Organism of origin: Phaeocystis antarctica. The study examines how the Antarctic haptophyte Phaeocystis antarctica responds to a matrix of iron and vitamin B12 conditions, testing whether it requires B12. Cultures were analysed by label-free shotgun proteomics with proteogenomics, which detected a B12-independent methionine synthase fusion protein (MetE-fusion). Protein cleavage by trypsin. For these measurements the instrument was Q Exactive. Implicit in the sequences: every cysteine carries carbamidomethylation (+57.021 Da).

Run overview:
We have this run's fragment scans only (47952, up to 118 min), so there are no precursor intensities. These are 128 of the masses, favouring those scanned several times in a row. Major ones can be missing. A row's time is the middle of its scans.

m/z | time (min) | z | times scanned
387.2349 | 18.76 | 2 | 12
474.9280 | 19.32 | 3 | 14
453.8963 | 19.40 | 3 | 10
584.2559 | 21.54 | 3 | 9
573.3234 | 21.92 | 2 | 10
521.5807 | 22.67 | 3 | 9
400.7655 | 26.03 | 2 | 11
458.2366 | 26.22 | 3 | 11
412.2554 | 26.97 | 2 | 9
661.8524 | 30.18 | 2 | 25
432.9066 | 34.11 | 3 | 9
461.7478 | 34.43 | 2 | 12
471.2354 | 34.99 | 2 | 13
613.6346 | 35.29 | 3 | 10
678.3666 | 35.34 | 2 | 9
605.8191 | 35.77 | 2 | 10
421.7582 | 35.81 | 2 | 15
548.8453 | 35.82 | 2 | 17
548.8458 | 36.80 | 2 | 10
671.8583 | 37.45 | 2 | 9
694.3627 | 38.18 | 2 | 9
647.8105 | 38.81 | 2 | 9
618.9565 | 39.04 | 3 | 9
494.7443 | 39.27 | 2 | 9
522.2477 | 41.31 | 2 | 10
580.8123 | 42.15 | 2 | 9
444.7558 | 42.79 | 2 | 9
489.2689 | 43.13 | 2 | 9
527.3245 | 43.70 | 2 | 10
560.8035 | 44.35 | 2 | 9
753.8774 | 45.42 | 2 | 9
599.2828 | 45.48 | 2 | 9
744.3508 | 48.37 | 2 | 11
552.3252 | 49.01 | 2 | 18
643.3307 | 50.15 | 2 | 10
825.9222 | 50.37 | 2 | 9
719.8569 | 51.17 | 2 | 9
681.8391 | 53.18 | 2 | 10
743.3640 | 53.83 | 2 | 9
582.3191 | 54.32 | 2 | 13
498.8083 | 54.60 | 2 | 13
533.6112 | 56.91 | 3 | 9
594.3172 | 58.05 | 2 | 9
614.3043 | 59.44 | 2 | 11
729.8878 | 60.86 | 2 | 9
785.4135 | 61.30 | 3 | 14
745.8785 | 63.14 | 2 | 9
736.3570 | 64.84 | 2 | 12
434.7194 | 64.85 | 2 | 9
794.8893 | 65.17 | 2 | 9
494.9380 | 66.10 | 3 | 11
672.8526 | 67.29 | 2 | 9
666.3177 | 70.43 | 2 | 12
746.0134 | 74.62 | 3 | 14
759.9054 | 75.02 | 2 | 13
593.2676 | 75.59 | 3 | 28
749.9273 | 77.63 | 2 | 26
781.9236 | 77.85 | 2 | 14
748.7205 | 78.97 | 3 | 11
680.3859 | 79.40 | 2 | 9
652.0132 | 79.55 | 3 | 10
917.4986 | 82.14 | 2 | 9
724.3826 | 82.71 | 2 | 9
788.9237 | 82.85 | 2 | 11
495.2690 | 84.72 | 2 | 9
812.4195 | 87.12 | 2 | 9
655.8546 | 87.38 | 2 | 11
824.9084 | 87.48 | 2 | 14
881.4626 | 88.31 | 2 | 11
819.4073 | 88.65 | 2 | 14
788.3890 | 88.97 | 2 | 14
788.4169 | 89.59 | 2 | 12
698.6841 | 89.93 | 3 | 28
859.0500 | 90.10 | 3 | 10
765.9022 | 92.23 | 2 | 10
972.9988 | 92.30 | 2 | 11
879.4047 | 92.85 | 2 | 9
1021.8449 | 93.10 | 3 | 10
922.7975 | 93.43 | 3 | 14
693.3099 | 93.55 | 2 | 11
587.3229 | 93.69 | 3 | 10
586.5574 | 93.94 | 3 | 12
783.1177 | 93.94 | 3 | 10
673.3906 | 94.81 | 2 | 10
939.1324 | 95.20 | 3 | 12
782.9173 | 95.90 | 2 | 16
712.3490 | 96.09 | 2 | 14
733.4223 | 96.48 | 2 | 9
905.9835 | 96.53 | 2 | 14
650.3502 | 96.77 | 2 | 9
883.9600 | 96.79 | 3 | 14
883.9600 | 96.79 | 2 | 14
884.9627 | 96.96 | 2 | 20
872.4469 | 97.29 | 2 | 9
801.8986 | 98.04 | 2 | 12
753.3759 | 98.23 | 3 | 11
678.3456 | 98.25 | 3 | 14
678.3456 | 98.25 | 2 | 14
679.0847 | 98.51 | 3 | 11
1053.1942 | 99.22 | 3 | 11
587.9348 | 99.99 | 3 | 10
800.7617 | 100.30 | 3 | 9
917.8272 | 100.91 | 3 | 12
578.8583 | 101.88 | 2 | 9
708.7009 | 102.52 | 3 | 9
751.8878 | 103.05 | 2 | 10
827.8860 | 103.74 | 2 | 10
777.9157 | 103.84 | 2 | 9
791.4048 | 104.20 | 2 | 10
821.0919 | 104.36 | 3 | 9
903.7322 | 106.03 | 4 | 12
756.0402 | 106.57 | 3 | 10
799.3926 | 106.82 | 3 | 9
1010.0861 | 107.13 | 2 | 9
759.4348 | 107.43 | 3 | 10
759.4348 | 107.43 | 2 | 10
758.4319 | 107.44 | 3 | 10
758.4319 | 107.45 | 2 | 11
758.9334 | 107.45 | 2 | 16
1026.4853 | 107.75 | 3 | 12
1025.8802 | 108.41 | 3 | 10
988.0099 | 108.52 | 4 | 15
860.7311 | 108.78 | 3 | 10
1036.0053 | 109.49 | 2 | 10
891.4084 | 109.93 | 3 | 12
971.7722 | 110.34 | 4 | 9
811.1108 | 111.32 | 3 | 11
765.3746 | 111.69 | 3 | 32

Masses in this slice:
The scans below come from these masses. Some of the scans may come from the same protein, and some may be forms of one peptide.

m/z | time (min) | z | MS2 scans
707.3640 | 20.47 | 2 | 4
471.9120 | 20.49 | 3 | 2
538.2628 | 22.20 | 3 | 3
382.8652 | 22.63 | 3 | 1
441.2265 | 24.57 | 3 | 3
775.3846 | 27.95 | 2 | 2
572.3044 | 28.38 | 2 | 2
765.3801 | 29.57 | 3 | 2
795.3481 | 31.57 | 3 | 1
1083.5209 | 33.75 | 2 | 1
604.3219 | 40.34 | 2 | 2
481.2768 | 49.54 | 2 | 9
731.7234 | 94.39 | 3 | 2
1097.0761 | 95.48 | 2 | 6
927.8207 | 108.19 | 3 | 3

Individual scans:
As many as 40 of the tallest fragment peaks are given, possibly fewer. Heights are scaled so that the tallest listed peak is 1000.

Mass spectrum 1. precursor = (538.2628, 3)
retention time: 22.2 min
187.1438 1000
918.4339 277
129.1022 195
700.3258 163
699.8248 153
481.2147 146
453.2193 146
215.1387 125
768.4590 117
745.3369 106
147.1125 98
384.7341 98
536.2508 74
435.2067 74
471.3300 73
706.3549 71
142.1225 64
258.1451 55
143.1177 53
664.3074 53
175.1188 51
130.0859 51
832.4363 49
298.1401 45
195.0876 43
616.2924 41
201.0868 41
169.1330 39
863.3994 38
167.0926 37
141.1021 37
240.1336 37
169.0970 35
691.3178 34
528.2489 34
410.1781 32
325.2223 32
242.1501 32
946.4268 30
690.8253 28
Annotated peaks:
  147.1125 y1
  435.2067 y3
  536.2508 y4
  706.3549 y6
  918.4339 y8
  528.2489 y9^2
  664.3074 y12^2
  699.8248 y13^2
  215.1387 b2
  129.1022 y1-H2O
  130.0859 y1-NH3
  258.1451 y2-NH3
  690.8253 y13-H2O^2
  691.3178 y13-NH3^2
  187.1438 a2
  167.0926 int. GH-CO
  195.0876 int. GH
  410.1781 int. SQGH
  700.3258 y13^2 iso1
Candidates:
#1 TIASQGHPDGITCQK, probability 0.99

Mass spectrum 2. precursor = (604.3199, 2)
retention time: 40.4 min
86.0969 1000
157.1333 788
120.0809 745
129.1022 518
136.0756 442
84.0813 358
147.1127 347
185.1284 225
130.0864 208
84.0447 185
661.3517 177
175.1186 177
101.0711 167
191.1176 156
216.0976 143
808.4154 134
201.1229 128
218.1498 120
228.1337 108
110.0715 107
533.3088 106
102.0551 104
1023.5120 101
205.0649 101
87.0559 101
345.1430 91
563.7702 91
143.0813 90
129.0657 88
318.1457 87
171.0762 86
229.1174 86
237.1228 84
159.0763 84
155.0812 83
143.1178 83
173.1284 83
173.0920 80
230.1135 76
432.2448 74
Annotated peaks:
  147.1127 y1
  218.1498 y2
  432.2448 y4
  661.3517 y6
  808.4154 y7
  1023.5120 y9
  185.1284 b2
  129.1022 y1-H2O
  130.0864 y1-NH3
  201.1229 y2-NH3
  157.1333 a2
  216.0976 int. NT
  228.1337 int. IN
  230.1135 int. TQ
  345.1430 int. TQD
  84.0447 immonium Q-NH3
  84.0813 immonium K-NH3
  86.0969 immonium L/I
  87.0559 immonium N
  101.0711 immonium Q
  120.0809 immonium F
Candidates:
#1 AINTFTQDVAK, probability 0.99

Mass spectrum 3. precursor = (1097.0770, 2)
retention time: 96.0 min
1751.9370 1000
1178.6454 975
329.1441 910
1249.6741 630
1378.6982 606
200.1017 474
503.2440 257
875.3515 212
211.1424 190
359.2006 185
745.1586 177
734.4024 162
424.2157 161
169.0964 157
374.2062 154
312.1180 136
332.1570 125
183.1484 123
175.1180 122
Annotated peaks:
  734.4024 y7
  1178.6454 y11
  1249.6741 y12
  1378.6982 y13
  1751.9370 y16
  200.1017 b2
  329.1441 b3
  312.1180 b3-NH3
  424.2157 b4-H2O
  169.0964 int. AP
  183.1484 int. LP-CO
  211.1424 int. LP
  332.1570 int. PAY
  374.2062 int. PLY
Candidates:
#1 QAELPLYEAPAYLSAQVTTK, probability 0.90

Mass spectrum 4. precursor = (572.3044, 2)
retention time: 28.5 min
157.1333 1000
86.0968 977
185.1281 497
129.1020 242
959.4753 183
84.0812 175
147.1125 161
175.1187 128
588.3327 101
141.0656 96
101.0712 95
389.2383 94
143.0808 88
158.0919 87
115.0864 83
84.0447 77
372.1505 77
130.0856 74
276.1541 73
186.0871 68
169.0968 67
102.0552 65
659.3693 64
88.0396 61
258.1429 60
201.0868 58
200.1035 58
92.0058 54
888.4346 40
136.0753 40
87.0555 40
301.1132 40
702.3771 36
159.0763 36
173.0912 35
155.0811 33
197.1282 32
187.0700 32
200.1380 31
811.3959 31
Annotated peaks:
  147.1125 y1
  276.1541 y2
  389.2383 y3
  588.3327 y5
  659.3693 y6
  888.4346 y8
  959.4753 y9
  185.1281 b2
  129.1020 y1-H2O
  130.0856 y1-NH3
  258.1429 y2-H2O
  157.1333 a2
  115.0864 int. AA-CO
  143.0808 int. AA
  158.0919 int. NA-CO
  159.0763 int. AD-CO
  186.0871 int. NA
  187.0700 int. AD
  200.1035 int. AQ
  301.1132 int. ADN
  372.1505 int. ADNA
  84.0447 immonium E-H2O
  84.0812 immonium K-NH3
  86.0968 immonium L/I
  87.0555 immonium N
  88.0396 immonium D
  101.0712 immonium Q
  102.0552 immonium E
Candidates:
#1 ALADNAAQIEK, probability 0.99

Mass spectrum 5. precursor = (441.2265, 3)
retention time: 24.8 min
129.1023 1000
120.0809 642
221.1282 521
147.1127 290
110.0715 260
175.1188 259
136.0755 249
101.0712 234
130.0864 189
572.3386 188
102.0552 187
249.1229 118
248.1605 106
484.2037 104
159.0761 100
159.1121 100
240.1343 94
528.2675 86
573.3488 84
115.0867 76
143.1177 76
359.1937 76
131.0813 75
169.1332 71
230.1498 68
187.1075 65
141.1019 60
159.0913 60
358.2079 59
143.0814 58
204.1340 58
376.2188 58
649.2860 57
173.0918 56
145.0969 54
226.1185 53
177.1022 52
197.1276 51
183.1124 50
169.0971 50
Annotated peaks:
  147.1127 y1
  248.1605 y2
  376.2188 y3
  572.3386 y5
  249.1229 b2
  129.1023 y1-H2O
  130.0864 y1-NH3
  230.1498 y2-H2O
  358.2079 y3-H2O
  359.1937 y3-NH3
  528.2675 y9-H2O^2
  221.1282 a2
  101.0712 immonium Q
  102.0552 immonium E
  120.0809 immonium F
Candidates:
#1 TFEEKDPVQTK, probability 0.99

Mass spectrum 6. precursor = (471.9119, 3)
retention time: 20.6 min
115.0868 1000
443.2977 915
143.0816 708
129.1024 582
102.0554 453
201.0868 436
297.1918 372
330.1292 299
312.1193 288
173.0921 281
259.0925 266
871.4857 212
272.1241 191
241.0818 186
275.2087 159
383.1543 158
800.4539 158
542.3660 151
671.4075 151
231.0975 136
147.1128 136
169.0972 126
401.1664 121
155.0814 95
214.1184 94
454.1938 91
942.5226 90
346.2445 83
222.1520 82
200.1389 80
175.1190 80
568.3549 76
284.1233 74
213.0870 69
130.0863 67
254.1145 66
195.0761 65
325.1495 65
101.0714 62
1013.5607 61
Annotated peaks:
  147.1128 y1
  275.2087 y2
  346.2445 y3
  443.2977 y4
  222.1520 y4^2
  542.3660 y5
  671.4075 y6
  800.4539 y7
  871.4857 y8
  942.5226 y9
  1013.5607 y10
  143.0816 b2
  272.1241 b3
  401.1664 b4
  129.1024 y1-H2O
  130.0863 y1-NH3
  254.1145 b3-H2O
  383.1543 b4-H2O
  454.1938 b5-H2O
  115.0868 a2
  169.0972 int. PA
  173.0921 int. AE-CO
  200.1389 int. AK
  201.0868 int. AE
  214.1184 int. AAA
  231.0975 int. EE-CO
  241.0818 int. EE-H2O
  259.0925 int. EE
  297.1918 int. PAK
  312.1193 int. AEE-H2O
  330.1292 int. AEE
  102.0554 immonium E
Candidates:
#1 AAEEAAAEEVPAKK, probability 0.99

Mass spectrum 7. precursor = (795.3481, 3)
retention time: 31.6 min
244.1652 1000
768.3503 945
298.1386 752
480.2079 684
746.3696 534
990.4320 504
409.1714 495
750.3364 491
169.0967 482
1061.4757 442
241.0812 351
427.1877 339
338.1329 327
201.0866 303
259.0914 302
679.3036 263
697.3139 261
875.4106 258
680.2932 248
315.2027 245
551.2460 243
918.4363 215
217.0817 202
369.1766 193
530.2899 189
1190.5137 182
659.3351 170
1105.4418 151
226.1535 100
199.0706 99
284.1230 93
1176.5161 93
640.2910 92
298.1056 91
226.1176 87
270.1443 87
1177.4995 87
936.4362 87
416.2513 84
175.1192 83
Annotated peaks:
  244.1652 y2
  315.2027 y3
  416.2513 y4
  530.2899 y5
  659.3351 y6
  746.3696 y7
  875.4106 y8
  990.4320 y9
  1061.4757 y10
  1190.5137 y11
  226.1176 b2
  697.3139 b7
  768.3503 b8
  936.4362 b10
  226.1535 y2-H2O
  338.1329 b3-NH3
  409.1714 b4-NH3
  480.2079 b5-NH3
  551.2460 b6-NH3
  679.3036 b7-H2O
  680.2932 b7-NH3
  750.3364 b8-H2O
  918.4363 b10-H2O
  1176.5161 b12-H2O
  1177.4995 b12-NH3
  169.0967 int. AP
  199.0706 int. ES-H2O
  201.0866 int. EA
  217.0817 int. ES
  241.0812 int. EE-H2O
  259.0914 int. EE
  270.1443 int. TAP
  298.1386 int. PEA
  369.1766 int. PEAA
Candidates:
#1 QPEAAAEAPAEEEADESENTAPK, probability 0.99

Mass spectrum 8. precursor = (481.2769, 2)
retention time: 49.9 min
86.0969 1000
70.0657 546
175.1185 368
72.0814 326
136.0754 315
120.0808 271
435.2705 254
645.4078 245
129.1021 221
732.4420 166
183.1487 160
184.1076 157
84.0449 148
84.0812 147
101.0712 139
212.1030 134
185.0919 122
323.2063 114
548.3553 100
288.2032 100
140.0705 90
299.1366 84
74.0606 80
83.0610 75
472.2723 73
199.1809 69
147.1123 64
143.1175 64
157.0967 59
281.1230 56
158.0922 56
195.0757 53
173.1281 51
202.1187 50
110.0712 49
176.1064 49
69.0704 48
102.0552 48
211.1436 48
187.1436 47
Annotated peaks:
  175.1185 y1
  288.2032 y2
  435.2705 y3
  548.3553 y4
  645.4078 y5
  323.2063 y5^2
  732.4420 y6
  158.0922 y1-NH3
  212.1030 b2-H2O
  299.1366 b3-H2O
  101.0712 a1
  202.1187 a2
  472.2723 prec-H2O^2
  157.0967 int. SP-CO
  183.1487 int. PI-CO
  185.0919 int. SP
  211.1436 int. PI
  70.0657 immonium P
  74.0606 immonium T
  84.0449 immonium Q-NH3
  86.0969 immonium L/I
  120.0808 immonium F
Candidates:
#1 QTSPIFLR, probability 0.99

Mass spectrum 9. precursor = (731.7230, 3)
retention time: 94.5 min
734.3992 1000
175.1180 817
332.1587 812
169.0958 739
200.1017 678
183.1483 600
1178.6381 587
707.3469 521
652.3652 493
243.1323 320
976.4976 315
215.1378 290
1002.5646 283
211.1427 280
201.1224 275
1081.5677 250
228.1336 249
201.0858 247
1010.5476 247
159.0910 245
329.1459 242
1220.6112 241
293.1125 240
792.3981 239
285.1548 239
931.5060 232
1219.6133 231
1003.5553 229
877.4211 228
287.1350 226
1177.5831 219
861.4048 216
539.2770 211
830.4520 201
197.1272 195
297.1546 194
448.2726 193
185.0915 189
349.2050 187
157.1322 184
Same neutral mass as scan 3, in a different charge state. Recurring here: that scan's b2, b3, y7 and y11.
Annotated peaks:
  349.2050 y3
  448.2726 y4
  734.3992 y7
  1010.5476 y9
  1081.5677 y10
  1178.6381 y11
  200.1017 b2
  329.1459 b3
  539.2770 b5
  652.3652 b6
  830.4520 y8-NH3
  287.1350 int. SAQ
  332.1587 int. PAY
Candidates:
#1 QAELPLYEAPAYLSAQVTTK, probability 0.98

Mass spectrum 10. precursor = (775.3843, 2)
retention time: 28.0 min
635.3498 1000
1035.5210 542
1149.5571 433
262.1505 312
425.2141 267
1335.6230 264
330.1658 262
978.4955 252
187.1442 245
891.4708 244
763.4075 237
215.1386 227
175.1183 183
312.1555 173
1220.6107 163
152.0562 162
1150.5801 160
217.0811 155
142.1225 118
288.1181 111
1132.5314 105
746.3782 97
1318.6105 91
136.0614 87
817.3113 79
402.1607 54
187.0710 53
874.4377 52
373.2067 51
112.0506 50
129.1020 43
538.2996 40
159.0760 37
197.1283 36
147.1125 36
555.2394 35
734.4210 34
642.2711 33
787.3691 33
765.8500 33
Annotated peaks:
  175.1183 y1
  262.1505 y2
  425.2141 y3
  538.2996 y4
  635.3498 y5
  763.4075 y6
  891.4708 y7
  978.4955 y8
  1035.5210 y9
  1149.5571 y10
  1220.6107 y11
  1335.6230 y12
  215.1386 b2
  330.1658 b3
  746.3782 y6-NH3
  874.4377 y7-NH3
  1132.5314 y10-NH3
  1318.6105 y12-NH3
  197.1283 b2-H2O
  312.1555 b3-H2O
  555.2394 b6-NH3
  642.2711 b7-NH3
  187.1442 a2
  159.0760 int. DA-CO
  187.0710 int. DA
  217.0811 int. TD
  288.1181 int. TDA
  402.1607 int. TDAN
Candidates:
#1 ITDANGSQQPLYSR, probability 0.99

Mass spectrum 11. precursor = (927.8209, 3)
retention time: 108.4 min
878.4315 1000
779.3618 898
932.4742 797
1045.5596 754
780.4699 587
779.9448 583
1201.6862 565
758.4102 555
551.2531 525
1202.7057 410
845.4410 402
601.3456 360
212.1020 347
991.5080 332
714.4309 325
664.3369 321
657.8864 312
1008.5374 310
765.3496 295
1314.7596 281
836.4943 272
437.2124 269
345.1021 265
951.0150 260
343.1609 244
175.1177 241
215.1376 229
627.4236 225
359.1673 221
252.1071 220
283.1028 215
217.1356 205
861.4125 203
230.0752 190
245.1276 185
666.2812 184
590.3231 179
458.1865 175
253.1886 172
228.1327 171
Annotated peaks: no assignments
Candidates: unidentified

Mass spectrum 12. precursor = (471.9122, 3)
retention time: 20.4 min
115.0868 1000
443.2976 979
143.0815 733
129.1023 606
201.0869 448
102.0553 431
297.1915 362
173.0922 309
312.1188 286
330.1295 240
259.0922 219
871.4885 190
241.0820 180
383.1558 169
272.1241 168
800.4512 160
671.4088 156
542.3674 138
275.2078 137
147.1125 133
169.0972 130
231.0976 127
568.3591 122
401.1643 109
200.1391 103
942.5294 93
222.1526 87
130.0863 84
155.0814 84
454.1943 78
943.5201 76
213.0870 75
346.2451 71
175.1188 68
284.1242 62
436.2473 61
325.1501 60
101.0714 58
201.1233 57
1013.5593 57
The same precursor as scan 6 and at about the same time. The peaks in common include scan 6's y4, y4^2, y5, y6, y7, y8, y9 and y10.
Annotated peaks:
  147.1125 y1
  275.2078 y2
  346.2451 y3
  443.2976 y4
  222.1526 y4^2
  542.3674 y5
  671.4088 y6
  800.4512 y7
  871.4885 y8
  436.2473 y8^2
  942.5294 y9
  1013.5593 y10
  143.0815 b2
  272.1241 b3
  401.1643 b4
  129.1023 y1-H2O
  130.0863 y1-NH3
  383.1558 b4-H2O
  454.1943 b5-H2O
  115.0868 a2
  169.0972 int. PA
  173.0922 int. AE-CO
  200.1391 int. AK
  201.0869 int. AE
  231.0976 int. EE-CO
  241.0820 int. EE-H2O
  259.0922 int. EE
  297.1915 int. PAK
  312.1188 int. AEE-H2O
  330.1295 int. AEE
  102.0553 immonium E
Candidates:
#1 AAEEAAAEEVPAKK, probability 0.99

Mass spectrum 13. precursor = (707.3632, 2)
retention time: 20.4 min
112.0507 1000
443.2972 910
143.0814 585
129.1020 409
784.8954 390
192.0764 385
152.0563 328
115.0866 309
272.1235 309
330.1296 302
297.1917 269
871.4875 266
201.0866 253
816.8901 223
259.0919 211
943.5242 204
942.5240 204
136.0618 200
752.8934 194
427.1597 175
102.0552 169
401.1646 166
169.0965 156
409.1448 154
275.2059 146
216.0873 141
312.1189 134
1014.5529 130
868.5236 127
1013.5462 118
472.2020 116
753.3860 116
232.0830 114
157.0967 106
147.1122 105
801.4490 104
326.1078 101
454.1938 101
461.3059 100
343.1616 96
The same neutral mass as scan 6, in a different charge state and at about the same time. The peaks in common include that scan's b3, b4, y1, y2, y4, y8, y9 and y10.
Annotated peaks:
  147.1122 y1
  275.2059 y2
  443.2972 y4
  871.4875 y8
  942.5240 y9
  1013.5462 y10
  143.0814 b2
  272.1235 b3
  401.1646 b4
  472.2020 b5
  129.1020 y1-H2O
  454.1938 b5-H2O
  115.0866 a2
  297.1917 int. PAK
  312.1189 int. AEE-H2O
  330.1296 int. AEE
  343.1616 int. EAAA
  102.0552 immonium E
  943.5242 y9 iso1
  1014.5529 y10 iso1
Candidates:
#1 AAEEAAAEEVPAKK, probability 0.99

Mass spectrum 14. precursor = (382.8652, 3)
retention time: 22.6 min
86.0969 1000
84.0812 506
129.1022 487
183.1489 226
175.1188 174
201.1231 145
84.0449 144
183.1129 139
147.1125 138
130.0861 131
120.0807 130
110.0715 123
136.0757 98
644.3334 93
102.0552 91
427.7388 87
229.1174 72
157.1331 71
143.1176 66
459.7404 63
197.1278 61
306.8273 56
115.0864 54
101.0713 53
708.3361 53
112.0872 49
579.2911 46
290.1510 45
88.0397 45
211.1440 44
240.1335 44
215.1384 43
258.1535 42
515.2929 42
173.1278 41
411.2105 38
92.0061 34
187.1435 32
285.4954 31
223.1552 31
Annotated peaks:
  175.1188 y1
  579.2911 y4
  290.1510 y4^2
  708.3361 y5
  411.2105 y6^2
  459.7404 y7^2
  306.8273 y7^3
  229.1174 b2
  258.1535 y2-CH4SO
  515.2929 y4-CH4SO
  644.3334 y5-CH4SO
  427.7388 y7-CH4SO^2
  201.1231 a2
  84.0449 immonium E-H2O
  84.0812 immonium K-NH3
  86.0969 immonium L/I
  88.0397 immonium D
  102.0552 immonium E
  112.0872 immonium R-NH3
Candidates:
#1 LDPIEKEM[+15.9949]R, probability 0.99

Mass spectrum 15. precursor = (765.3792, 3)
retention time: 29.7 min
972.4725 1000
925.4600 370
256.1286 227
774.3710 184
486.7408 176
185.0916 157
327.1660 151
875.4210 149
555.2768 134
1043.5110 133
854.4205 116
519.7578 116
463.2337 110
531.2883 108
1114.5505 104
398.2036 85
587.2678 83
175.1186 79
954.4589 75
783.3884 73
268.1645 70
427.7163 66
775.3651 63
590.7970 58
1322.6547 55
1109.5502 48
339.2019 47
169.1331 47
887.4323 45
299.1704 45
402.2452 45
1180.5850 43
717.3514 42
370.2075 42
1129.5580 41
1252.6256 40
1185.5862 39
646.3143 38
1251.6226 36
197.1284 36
Annotated peaks:
  175.1186 y1
  402.2452 y3
  531.2883 y4
  646.3143 y5
  717.3514 y6
  774.3710 y7
  875.4210 y8
  972.4725 y9
  486.7408 y9^2
  1043.5110 y10
  1114.5505 y11
  1185.5862 y12
  587.2678 b5
  783.3884 b7
  854.4205 b8
  427.7163 b8^2
  925.4600 b9
  463.2337 b9^2
  519.7578 b10^2
  1109.5502 b11
  555.2768 b11^2
  1180.5850 b12
  590.7970 b12^2
  1251.6226 b13
  1322.6547 b14
  185.0916 b3-H2O^2
  169.1331 int. PV-CO
  197.1284 int. PV
  256.1286 int. AAP[+15.9949]
  268.1645 int. APV
  327.1660 int. AAP[+15.9949]A
  339.2019 int. APVA
  398.2036 int. P[+15.9949]AAAA
  1252.6256 b13 iso1
Candidates:
#1 KEEEAPVAAP[+15.9949]AAAAPTGADEQVR, probability 0.90

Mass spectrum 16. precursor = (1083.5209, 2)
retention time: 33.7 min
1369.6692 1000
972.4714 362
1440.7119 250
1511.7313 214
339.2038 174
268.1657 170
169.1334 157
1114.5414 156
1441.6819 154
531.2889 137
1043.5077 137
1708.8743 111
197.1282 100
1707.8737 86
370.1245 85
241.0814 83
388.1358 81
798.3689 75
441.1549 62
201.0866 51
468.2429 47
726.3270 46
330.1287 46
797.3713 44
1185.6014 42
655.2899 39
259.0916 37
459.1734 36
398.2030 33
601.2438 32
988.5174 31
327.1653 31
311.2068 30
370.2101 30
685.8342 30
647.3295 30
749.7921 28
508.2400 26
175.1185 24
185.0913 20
Against scan 15, the neutral mass is about 128.09 Da lighter. Shared peaks include scan 15's y1, y4, y9, y10, y11 and y12. Shifted by that mass: scan 15's b5 to 459.1734 (b4 here), b7 to 655.2899 (b6 here), b8 to 726.3270 (b7 here), b9 to 797.3713 (b8 here).
Annotated peaks:
  175.1185 y1
  531.2889 y4
  972.4714 y9
  1043.5077 y10
  1114.5414 y11
  1185.6014 y12
  1369.6692 y14
  1440.7119 y15
  1511.7313 y16
  1707.8737 y18
  259.0916 b2
  388.1358 b3
  459.1734 b4
  655.2899 b6
  726.3270 b7
  797.3713 b8
  241.0814 b2-H2O
  370.1245 b3-H2O
  441.1549 b4-H2O
  169.1334 int. PV-CO
  185.0913 int. AP[+15.9949]
  197.1282 int. PV
  201.0866 int. EA
  268.1657 int. APV
  327.1653 int. AAP[+15.9949]A
  330.1287 int. EEA
  339.2038 int. APVA
  398.2030 int. P[+15.9949]AAAA
  1708.8743 y18 iso1
Candidates:
#1 EEEAPVAAP[+15.9949]AAAAPTGADEQVR, probability 0.75

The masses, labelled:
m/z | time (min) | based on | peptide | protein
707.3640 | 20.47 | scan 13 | AAEEAAAEEVPAKK | RRM domain-containing protein (A0A7S0I2A3)
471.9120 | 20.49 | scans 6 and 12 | AAEEAAAEEVPAKK | RRM domain-containing protein (A0A7S0I2A3)
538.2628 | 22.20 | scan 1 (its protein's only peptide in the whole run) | TIASQGHPDGITCQK | Kringle domain-containing protein (A0A7S0HS67) (rests on one peptide)
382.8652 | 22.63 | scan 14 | LDPIEKEM[+15.9949]R | Uncharacterized protein (A0A7S0EHE9)
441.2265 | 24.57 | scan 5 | TFEEKDPVQTK | PDZ domain-containing protein (A0A7S0DYT5)
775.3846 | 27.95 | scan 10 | ITDANGSQQPLYSR | PDZ domain-containing protein (A0A7S0DYT5)
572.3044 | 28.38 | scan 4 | ALADNAAQIEK | Isocitrate dehydrogenase (NADP(+)) (A0A7S0H6H7)
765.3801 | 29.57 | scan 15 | KEEEAPVAAP[+15.9949]AAAAPTGADEQVR | RRM domain-containing protein (A0A7S0I2A3)
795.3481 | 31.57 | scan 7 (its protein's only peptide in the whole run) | QPEAAAEAPAEEEADESENTAPK | Uncharacterized protein (A0A7S0E1W6) (rests on one peptide)
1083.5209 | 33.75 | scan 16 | EEEAPVAAP[+15.9949]AAAAPTGADEQVR (uncertain) | RRM domain-containing protein (A0A7S0I2A3), if the peptide is right
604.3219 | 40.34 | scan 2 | AINTFTQDVAK | Transketolase-like pyrimidine-binding domain-containing protein (A0A6T7SKE6)
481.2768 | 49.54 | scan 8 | QTSPIFLR | Uncharacterized protein (A0A7S0EHE9)
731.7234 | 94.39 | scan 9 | QAELPLYEAPAYLSAQVTTK | Uncharacterized protein (A0A7S0EHE9)
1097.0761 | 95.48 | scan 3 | QAELPLYEAPAYLSAQVTTK | Uncharacterized protein (A0A7S0EHE9)
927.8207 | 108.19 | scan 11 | unlabelled | -

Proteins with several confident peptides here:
- Scans 3, 8, 9 and 14: 3 peptides of Uncharacterized protein (PANT1444_LOCUS8816, A0A7S0EHE9). These scans cover residues 31-38 and 99-127 of its 207 residues.
- Scans 5 and 10: 2 peptides of PDZ domain-containing protein (PANT1444_LOCUS1684, A0A7S0DYT5). These scans cover residues 227-237 and 308-321 of its 443 residues.
- Scans 6, 12, 13 and 15: 2 peptides of RRM domain-containing protein (PANT1444_LOCUS19668, A0A7S0I2A3). These scans cover residues 85-98 and 104-126 of its 417 residues. Scan 16 may belong here too.